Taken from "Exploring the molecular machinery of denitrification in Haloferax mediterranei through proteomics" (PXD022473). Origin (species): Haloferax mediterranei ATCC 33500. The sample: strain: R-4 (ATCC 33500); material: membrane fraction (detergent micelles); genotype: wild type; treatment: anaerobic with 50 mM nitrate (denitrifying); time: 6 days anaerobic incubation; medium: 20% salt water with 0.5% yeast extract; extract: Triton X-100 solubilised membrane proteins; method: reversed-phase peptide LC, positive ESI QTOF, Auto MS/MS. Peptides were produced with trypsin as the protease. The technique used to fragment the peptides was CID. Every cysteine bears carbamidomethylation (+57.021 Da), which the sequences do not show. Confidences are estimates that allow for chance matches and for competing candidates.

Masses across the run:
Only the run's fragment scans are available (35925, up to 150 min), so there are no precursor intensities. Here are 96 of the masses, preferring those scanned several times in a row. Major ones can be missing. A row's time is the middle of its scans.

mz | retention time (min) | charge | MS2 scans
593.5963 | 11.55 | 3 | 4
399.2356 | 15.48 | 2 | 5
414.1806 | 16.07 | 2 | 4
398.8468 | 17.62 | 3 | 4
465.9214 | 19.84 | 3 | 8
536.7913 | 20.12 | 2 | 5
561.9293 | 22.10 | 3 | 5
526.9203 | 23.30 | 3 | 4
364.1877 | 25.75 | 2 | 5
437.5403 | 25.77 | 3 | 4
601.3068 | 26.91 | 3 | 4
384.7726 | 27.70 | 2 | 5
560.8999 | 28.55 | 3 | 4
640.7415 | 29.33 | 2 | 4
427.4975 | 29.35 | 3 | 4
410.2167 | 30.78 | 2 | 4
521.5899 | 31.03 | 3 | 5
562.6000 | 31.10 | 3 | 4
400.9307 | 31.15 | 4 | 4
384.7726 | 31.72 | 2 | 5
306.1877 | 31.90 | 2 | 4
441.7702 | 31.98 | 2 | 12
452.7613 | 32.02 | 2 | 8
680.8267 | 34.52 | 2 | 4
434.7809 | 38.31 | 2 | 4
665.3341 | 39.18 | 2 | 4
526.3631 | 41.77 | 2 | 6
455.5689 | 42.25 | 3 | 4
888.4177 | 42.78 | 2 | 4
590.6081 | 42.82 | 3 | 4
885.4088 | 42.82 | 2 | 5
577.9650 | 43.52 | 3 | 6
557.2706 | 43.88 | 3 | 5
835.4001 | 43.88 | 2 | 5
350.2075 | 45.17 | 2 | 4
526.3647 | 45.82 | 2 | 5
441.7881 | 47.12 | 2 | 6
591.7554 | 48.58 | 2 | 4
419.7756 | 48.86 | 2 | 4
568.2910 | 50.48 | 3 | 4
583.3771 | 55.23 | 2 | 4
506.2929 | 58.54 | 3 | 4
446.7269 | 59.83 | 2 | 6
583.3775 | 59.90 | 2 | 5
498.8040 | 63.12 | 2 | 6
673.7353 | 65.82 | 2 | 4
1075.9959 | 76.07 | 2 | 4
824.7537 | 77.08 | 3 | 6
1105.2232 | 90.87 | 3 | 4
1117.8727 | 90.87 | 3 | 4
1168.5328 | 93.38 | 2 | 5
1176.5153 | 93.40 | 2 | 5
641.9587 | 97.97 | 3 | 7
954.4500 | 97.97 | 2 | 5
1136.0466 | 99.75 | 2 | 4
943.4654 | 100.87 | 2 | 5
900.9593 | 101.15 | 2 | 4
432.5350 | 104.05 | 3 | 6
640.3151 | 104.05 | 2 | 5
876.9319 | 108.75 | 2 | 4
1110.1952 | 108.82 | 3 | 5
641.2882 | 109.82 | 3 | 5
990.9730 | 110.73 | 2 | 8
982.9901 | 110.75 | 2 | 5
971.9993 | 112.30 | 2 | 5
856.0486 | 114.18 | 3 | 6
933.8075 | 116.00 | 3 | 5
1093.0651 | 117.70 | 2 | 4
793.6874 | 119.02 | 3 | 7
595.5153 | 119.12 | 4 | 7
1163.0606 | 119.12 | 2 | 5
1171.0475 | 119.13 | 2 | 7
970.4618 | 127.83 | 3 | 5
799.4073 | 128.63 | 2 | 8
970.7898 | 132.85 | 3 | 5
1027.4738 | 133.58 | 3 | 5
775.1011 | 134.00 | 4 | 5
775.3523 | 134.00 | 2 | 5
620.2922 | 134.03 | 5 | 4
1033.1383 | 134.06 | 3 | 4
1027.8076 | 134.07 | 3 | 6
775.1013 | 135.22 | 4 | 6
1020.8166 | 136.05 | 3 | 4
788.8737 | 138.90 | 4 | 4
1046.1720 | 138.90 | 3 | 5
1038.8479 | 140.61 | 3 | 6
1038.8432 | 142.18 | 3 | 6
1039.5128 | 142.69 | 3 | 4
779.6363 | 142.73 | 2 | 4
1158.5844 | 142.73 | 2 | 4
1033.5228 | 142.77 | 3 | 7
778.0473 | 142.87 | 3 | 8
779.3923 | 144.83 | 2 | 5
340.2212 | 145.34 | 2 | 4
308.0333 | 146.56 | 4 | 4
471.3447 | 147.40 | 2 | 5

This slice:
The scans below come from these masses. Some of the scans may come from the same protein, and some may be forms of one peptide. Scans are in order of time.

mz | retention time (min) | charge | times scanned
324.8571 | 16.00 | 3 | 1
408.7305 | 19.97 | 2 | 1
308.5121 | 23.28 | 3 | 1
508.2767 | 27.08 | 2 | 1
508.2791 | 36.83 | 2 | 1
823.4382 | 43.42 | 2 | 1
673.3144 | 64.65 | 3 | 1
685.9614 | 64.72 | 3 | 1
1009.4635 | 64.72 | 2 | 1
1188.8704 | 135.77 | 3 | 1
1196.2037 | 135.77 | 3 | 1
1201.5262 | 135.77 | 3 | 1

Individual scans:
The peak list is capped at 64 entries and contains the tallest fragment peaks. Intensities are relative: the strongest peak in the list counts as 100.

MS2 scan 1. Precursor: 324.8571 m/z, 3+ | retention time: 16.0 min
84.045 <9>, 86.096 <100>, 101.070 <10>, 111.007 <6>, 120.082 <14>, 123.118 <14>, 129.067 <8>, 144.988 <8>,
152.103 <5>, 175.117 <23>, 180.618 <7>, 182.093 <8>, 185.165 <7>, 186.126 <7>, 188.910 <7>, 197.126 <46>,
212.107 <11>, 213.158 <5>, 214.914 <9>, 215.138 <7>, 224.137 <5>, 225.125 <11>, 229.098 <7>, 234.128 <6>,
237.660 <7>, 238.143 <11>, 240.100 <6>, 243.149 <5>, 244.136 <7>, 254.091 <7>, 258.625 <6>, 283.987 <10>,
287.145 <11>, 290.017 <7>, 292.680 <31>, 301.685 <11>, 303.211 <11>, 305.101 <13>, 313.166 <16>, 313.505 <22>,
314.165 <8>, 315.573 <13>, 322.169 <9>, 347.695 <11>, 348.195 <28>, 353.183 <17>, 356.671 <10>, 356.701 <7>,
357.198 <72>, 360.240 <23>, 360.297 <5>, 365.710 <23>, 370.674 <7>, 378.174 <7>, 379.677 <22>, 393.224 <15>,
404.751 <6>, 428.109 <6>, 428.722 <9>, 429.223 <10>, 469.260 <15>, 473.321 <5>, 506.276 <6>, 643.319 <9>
Peak identities: 175.117 is y1, 303.211 is y2, 360.240 is y3, 180.618 is y3^2, 473.321 is y4, 301.685 is y5^2, 365.710 is y6^2, 292.680 is y5-H2O^2, 356.701 is y6-H2O^2, 357.198 is y6-NH3^2, 225.125 is b2-H2O, 353.183 is b3-H2O, 215.138 is a2, 84.045 is imm(E-H2O), 86.096 is imm(L/I), 101.070 is imm(Q)
Likeliest peptide: ELQEIGKR (0.90)
Source protein: Chaperone protein DnaK (dnaK, Q9HHB9)

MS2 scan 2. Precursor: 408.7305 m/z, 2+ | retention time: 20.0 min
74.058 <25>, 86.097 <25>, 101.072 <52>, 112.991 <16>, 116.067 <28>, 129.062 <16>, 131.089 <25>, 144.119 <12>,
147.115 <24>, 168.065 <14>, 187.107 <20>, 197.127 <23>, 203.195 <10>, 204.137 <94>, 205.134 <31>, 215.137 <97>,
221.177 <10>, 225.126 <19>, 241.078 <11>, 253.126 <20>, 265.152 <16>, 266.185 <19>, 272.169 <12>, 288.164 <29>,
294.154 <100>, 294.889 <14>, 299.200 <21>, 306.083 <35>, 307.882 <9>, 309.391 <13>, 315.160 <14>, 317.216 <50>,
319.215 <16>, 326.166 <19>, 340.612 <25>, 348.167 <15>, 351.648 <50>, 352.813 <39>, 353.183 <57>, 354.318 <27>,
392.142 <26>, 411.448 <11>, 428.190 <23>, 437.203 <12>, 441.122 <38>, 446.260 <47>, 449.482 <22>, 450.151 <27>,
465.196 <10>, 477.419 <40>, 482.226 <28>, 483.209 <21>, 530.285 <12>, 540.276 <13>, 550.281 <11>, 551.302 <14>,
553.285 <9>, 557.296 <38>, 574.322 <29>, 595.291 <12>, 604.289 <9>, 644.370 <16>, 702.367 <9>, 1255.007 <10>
Peak identities: 147.115 is y1, 204.137 is y2, 317.216 is y3, 446.260 is y4, 574.322 is y5, 187.107 is y2-NH3, 557.296 is y5-NH3, 225.126 is b2-H2O, 353.183 is b3-H2O, 482.226 is b4-H2O, 483.209 is b4-NH3, 215.137 is a2, 86.097 is imm(L/I), 101.072 is imm(Q)
Likeliest peptide: ELQEIGK (0.99)
Source protein: Chaperone protein DnaK (dnaK, Q9HHB9)

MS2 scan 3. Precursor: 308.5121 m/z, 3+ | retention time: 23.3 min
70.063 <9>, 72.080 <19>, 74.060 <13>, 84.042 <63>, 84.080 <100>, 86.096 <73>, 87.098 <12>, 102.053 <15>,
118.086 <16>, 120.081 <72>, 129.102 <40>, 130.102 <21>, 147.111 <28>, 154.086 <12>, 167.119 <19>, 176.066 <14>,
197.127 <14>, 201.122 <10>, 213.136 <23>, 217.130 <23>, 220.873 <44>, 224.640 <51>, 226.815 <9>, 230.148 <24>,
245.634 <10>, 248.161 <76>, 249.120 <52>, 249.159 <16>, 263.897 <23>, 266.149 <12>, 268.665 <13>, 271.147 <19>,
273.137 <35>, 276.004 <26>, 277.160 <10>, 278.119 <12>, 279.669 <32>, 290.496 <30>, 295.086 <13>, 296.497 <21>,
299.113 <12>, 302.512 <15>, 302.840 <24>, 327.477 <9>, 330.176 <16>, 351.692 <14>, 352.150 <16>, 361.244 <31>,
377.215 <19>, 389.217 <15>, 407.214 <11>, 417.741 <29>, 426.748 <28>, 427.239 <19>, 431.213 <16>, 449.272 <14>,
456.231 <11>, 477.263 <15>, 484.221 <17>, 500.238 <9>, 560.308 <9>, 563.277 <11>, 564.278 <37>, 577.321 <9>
Peak identities: 147.111 is y1, 74.060 is y1^2, 248.161 is y2, 361.244 is y3, 224.640 is y4^2, 577.321 is y5, 426.748 is y7^2, 563.277 is b5, 389.217 is b7^2, 129.102 is y1-H2O, 230.148 is y2-H2O, 417.741 is y7-H2O^2, 330.176 is b3-NH3, 273.137 is b5-H2O^2, 302.512 is prec-H2O^3, 302.840 is prec-NH3^3, 431.213 is internal ESLT, 84.080 is imm(K-NH3), 86.096 is imm(L/I), 120.081 is imm(F), 87.098 is imm(L/I) iso1
Likeliest peptide: AKFESLTK (0.98)
Source protein: Chaperone protein DnaK (dnaK, Q9HHB9)

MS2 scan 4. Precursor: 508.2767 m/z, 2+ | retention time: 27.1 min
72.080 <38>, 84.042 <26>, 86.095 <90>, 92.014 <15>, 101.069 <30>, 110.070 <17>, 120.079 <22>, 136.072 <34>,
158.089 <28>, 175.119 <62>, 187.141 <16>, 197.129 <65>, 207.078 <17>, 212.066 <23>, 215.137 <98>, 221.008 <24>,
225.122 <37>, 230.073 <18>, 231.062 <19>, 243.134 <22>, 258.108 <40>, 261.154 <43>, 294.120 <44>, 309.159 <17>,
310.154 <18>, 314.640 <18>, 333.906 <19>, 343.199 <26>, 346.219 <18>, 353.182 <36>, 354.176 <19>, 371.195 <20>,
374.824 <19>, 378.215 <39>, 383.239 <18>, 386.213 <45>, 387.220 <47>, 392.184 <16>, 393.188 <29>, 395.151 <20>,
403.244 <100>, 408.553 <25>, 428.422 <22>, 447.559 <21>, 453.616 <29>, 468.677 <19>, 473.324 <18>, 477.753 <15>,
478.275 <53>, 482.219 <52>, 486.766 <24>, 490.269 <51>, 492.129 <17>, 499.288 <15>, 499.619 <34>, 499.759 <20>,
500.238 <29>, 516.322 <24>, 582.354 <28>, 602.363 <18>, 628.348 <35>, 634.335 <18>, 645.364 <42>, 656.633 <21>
Peak identities: 175.119 is y1, 346.219 is y2, 403.244 is y3, 516.322 is y4, 645.364 is y5, 387.220 is y6^2, 243.134 is b2, 371.195 is b3, 500.238 is b4, 158.089 is y1-NH3, 386.213 is y3-NH3, 628.348 is y5-NH3, 378.215 is y6-H2O^2, 225.122 is b2-H2O, 353.182 is b3-H2O, 482.219 is b4-H2O, 215.137 is a2, 343.199 is a3, 499.759 is prec-NH3^2, 258.108 is internal QE, 86.095 is imm(L/I), 101.069 is imm(Q)
Likeliest peptide: ELQEIGK[+43.0058]R (0.90)
Source protein: Chaperone protein DnaK (dnaK, Q9HHB9)

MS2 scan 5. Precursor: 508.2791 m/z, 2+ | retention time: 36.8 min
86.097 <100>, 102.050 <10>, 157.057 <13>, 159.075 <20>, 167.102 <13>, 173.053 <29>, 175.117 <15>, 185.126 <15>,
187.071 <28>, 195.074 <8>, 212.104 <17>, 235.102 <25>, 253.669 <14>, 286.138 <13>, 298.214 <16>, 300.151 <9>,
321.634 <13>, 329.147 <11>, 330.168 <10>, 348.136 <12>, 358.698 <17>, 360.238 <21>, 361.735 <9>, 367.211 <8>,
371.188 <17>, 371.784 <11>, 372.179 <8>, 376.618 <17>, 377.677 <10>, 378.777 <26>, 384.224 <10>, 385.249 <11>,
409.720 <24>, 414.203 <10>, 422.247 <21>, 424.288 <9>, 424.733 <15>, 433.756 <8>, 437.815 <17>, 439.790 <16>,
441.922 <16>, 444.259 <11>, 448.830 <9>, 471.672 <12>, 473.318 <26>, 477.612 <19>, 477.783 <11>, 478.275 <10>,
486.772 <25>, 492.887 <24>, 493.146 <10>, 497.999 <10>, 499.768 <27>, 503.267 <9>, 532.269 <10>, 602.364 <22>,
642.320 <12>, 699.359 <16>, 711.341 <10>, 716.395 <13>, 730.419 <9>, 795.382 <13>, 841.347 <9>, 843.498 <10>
Relative to scan 1, this peptide measures about 42.99 Da heavier. Shared peaks include scan 1's y1, y3 and y4.
Peak identities: 175.117 is y1, 360.238 is y3, 473.318 is y4, 602.364 is y5, 730.419 is y6, 843.498 is y7, 173.053 is b1, 286.138 is b2, 414.203 is b3, 499.768 is prec-NH3^2, 86.097 is imm(L/I)
Likeliest peptide: [+43.0058]-ELQEIGKR (0.90)
Source protein: Chaperone protein DnaK (dnaK, Q9HHB9)

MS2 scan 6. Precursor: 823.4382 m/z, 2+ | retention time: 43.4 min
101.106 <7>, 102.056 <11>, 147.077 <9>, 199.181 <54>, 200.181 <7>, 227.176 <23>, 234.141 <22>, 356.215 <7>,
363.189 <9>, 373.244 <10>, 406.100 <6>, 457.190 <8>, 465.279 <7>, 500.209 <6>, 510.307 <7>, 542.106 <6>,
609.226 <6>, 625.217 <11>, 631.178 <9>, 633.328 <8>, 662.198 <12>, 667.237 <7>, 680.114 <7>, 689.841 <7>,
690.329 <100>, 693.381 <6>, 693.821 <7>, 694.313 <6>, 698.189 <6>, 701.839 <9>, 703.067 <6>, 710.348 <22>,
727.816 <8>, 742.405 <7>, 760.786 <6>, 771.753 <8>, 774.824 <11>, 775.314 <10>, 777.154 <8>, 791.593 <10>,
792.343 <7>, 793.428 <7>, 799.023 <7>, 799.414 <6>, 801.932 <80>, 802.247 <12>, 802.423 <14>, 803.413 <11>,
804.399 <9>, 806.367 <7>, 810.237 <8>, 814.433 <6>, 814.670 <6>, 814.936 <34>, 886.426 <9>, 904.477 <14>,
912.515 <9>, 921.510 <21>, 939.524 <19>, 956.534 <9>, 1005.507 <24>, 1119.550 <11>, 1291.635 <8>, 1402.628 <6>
Peak identities: 234.141 is y2, 363.189 is y3, 690.329 is y6, 803.413 is y7, 904.477 is y8, 1005.507 is y9, 1119.550 is y10, 710.348 is y12^2, 227.176 is b2, 356.215 is b3, 742.405 is b6, 956.534 is b8, 701.839 is y12-NH3^2, 939.524 is b8-NH3, 633.328 is b11-H2O^2, 199.181 is a2, 814.433 is prec-H2O^2, 814.936 is prec-NH3^2, 457.190 is internal PTEE, 101.106 is imm(K), 102.056 is imm(E)
Likeliest peptide: LIEK[+43.0058]NTTIPTEESK (0.90)
Source protein: Chaperone protein DnaK (dnaK, Q9HHB9)

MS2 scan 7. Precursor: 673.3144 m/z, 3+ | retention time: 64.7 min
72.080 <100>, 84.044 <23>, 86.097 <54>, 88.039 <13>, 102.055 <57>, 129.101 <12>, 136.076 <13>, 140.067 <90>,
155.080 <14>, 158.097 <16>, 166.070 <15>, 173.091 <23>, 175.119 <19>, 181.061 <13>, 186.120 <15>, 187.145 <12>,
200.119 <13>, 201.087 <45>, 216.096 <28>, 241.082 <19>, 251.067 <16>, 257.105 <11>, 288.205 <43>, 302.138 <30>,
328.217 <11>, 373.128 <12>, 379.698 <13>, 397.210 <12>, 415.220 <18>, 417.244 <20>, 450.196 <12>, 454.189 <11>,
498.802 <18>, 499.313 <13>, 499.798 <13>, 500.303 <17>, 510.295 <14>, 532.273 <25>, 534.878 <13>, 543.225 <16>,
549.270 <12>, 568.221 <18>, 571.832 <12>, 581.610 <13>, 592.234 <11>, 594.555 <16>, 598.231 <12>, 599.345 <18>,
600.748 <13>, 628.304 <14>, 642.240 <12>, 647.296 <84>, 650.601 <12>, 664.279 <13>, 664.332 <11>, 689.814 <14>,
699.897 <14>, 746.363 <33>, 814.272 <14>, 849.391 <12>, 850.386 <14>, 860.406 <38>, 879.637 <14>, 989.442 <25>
Peak identities: 175.119 is y1, 288.205 is y2, 417.244 is y3, 532.273 is y4, 647.296 is y5, 746.363 is y6, 860.406 is y7, 989.442 is y8, 201.087 is b2, 302.138 is b3, 415.220 is b4, 200.119 is y3-H2O^2, 850.386 is y14-NH3^2, 397.210 is b4-H2O, 510.295 is b5-H2O, 173.091 is a2, 72.080 is imm(V), 84.044 is imm(E-H2O), 86.097 is imm(L/I), 88.039 is imm(D), 102.055 is imm(E)
Likeliest peptide: AETLLEENEENVDDELR (0.99)
Source protein: Chaperone protein DnaK (dnaK, Q9HHB9)

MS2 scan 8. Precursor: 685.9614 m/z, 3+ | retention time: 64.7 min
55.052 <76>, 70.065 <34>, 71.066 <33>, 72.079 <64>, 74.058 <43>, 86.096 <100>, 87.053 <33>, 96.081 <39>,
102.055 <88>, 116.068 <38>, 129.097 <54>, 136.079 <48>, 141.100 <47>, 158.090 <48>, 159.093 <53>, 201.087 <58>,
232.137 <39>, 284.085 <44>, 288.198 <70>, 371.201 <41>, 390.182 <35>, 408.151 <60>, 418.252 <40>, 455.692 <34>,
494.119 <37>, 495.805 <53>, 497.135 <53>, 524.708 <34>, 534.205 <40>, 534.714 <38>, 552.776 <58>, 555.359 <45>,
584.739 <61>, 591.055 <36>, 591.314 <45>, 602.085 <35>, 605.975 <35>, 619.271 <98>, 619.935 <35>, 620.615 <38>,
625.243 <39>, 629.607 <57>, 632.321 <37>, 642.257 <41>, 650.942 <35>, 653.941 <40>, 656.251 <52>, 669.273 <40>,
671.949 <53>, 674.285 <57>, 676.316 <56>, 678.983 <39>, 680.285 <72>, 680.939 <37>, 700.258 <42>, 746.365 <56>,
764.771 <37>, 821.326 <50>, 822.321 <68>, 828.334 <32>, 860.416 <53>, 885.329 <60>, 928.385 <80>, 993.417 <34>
Peak identities: no ion series assigned
Likeliest peptide: no reliable match

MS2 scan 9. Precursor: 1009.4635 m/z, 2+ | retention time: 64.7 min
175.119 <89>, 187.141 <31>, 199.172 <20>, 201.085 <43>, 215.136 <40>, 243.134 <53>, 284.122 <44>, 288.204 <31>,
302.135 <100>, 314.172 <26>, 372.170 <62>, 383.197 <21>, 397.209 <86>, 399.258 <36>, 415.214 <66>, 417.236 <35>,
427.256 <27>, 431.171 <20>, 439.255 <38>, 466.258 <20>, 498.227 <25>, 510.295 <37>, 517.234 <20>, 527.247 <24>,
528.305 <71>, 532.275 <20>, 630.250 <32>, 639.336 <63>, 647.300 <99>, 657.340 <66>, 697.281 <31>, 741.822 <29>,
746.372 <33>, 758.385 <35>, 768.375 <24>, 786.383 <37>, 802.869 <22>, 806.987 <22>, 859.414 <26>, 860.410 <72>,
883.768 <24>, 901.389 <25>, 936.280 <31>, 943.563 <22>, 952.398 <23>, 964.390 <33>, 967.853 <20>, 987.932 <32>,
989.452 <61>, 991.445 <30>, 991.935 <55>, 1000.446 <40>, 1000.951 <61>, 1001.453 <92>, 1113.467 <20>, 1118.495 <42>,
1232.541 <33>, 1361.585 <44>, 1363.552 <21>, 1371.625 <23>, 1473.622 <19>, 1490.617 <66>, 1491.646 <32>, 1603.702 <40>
Same neutral mass as scan 7, at another charge and at about the same time. Recurring here: scan 7's b4, y1, y2, y4, y5, y6, y7 and y8.
Peak identities: 175.119 is y1, 288.204 is y2, 532.275 is y4, 647.300 is y5, 746.372 is y6, 860.410 is y7, 989.452 is y8, 1118.495 is y9, 1232.541 is y10, 1361.585 is y11, 1490.617 is y12, 1603.702 is y13, 201.085 is b2, 302.135 is b3, 415.214 is b4, 528.305 is b5, 657.340 is b6, 786.383 is b7, 1371.625 is b12, 1473.622 is y12-NH3, 284.122 is b3-H2O, 397.209 is b4-H2O, 510.295 is b5-H2O, 639.336 is b6-H2O, 768.375 is b7-H2O, 1000.446 is prec-H2O^2, 1000.951 is prec-NH3^2, 243.134 is internal LE, 1001.453 is prec-NH3^2 iso1
Likeliest peptide: AETLLEENEENVDDELR (0.99)
Source protein: Chaperone protein DnaK (dnaK, Q9HHB9)

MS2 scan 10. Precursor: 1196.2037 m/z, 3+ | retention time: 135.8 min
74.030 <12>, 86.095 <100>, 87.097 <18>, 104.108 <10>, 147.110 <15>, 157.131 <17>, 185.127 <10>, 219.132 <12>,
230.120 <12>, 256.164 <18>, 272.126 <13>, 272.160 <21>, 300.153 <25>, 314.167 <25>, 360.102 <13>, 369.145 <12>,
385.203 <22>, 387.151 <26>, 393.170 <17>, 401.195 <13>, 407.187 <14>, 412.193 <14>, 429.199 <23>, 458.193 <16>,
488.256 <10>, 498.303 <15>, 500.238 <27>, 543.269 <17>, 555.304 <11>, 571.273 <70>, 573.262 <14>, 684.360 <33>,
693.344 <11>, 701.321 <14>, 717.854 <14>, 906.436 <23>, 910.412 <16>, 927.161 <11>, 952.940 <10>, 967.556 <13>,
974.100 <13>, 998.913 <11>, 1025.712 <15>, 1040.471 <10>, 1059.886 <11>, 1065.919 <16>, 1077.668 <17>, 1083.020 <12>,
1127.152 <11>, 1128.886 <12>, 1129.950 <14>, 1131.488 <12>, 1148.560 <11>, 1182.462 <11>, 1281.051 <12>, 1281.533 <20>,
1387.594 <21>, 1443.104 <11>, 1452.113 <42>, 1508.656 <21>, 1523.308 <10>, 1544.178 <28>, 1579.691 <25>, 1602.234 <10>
Peak identities: 906.436 is y8, 1148.560 is y10, 998.913 is y18^2, 1387.594 is y25^2, 1452.113 is y26^2, 1508.656 is y27^2, 1544.178 is y28^2, 1579.691 is y29^2, 300.153 is b3, 429.199 is b4, 500.238 is b5, 571.273 is b6, 684.360 is b7, 1065.919 is y19-NH3^2, 1443.104 is y26-H2O^2, 910.412 is b9-H2O, 272.160 is a3, 157.131 is internal AI-CO, 185.127 is internal AI, 256.164 is internal AAI, 86.095 is imm(L/I), 87.097 is imm(L/I) iso1
Likeliest peptide: ADIEAAIEDVEAVLEDDDASTDELEDVTEDLSK, carrying a sodium ion in place of a proton (+21.982 Da) at an undetermined site (0.40)
Source protein: Chaperone protein DnaK (dnaK, Q9HHB9), if the peptide is right

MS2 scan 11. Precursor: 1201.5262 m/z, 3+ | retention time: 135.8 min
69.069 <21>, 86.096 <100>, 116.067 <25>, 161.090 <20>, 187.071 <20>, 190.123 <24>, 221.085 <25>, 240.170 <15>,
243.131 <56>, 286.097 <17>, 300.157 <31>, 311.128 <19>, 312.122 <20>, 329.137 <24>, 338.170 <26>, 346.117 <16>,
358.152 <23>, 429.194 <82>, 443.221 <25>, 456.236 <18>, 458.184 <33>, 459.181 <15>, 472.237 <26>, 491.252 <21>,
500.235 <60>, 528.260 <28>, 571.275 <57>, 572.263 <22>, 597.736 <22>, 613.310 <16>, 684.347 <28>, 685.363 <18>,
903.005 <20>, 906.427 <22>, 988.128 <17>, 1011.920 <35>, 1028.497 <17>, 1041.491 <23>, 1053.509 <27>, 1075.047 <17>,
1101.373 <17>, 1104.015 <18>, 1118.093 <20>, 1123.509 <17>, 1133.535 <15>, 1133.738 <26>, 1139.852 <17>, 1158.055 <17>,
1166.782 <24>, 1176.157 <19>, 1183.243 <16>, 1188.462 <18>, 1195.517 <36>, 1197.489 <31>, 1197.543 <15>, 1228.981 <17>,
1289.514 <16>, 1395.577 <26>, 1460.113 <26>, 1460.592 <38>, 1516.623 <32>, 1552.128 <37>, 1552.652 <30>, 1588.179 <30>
Peak identities: 906.427 is y8, 1395.577 is y25^2, 1460.113 is y26^2, 1516.623 is y27^2, 187.071 is b2, 300.157 is b3, 429.194 is b4, 500.235 is b5, 571.275 is b6, 684.347 is b7, 338.170 is y6-NH3^2, 472.237 is a5, 1195.517 is prec-H2O^3, 86.096 is imm(L/I)
Likeliest peptide: ADIEAAIEDVEAVLEDDDASTDELEDVTEDLSK plus a calcium ion in place of two protons (+37.947 Da), site not determined (0.40)
Source protein: Chaperone protein DnaK (dnaK, Q9HHB9), if the peptide is right

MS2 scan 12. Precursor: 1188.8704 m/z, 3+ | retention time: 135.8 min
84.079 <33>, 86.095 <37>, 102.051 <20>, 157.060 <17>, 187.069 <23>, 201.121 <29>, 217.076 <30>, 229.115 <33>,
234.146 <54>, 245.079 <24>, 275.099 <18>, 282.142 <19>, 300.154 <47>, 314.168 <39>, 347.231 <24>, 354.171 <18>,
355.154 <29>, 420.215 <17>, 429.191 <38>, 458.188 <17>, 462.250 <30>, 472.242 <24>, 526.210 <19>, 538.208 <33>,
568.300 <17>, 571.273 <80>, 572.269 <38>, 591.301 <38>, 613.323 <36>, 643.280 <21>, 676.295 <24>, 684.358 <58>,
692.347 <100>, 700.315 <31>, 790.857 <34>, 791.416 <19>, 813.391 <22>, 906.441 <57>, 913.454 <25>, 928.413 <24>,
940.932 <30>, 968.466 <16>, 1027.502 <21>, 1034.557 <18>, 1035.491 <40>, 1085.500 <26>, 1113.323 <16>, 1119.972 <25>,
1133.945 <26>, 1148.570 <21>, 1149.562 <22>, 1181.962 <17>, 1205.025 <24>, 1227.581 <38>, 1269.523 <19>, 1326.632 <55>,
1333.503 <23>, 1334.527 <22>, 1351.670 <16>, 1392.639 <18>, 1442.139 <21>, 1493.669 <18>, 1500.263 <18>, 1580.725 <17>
Peak identities: 234.146 is y2, 347.231 is y3, 462.250 is y4, 591.301 is y5, 692.347 is y6, 791.416 is y7, 906.441 is y8, 1035.491 is y9, 1148.570 is y10, 1392.639 is y12, 1493.669 is y13, 1580.725 is y14, 790.857 is y14^2, 1119.972 is y20^2, 1205.025 is y22^2, 187.069 is b2, 300.154 is b3, 429.191 is b4, 571.273 is b6, 684.358 is b7, 813.391 is b8, 928.413 is b9, 1027.502 is b10, 1227.581 is b12, 1326.632 is b13, 282.142 is b3-H2O, 245.079 is internal ED, 86.095 is imm(L/I)
Likeliest peptide: ADIEAAIEDVEAVLEDDDASTDELEDVTEDLSK (0.99)
Source protein: Chaperone protein DnaK (dnaK, Q9HHB9)

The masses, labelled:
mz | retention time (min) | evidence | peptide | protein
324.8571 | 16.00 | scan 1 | ELQEIGKR | dnaK
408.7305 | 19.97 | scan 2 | ELQEIGK | dnaK
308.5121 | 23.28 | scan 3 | AKFESLTK | dnaK
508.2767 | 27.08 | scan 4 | ELQEIGK[+43.0058]R | dnaK
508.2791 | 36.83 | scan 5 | [+43.0058]-ELQEIGKR | dnaK
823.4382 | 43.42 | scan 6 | LIEK[+43.0058]NTTIPTEESK | dnaK
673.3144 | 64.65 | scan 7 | AETLLEENEENVDDELR | dnaK
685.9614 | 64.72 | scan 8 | no label | -
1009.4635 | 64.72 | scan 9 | AETLLEENEENVDDELR | dnaK
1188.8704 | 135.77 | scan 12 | ADIEAAIEDVEAVLEDDDASTDELEDVTEDLSK | dnaK
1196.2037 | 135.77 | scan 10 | ADIEAAIEDVEAVLEDDDASTDELEDVTEDLSK, carrying a sodium ion in place of a proton (+21.982 Da) at an undetermined site (only a guess) | dnaK, if the peptide is right
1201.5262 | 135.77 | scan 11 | ADIEAAIEDVEAVLEDDDASTDELEDVTEDLSK with a calcium ion in place of two protons (+37.947 Da) (unlocalised) (only a guess) | dnaK, if the peptide is right

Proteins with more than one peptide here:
- Scans 1, 2, 3, 4, 5, 6, 7, 9 and 12: 6 peptides of Chaperone protein DnaK (dnaK, Q9HHB9). These scans cover residues 277-284, 385-398 and 520-577 of its 625 residues. Scans 10 and 11 may belong here too.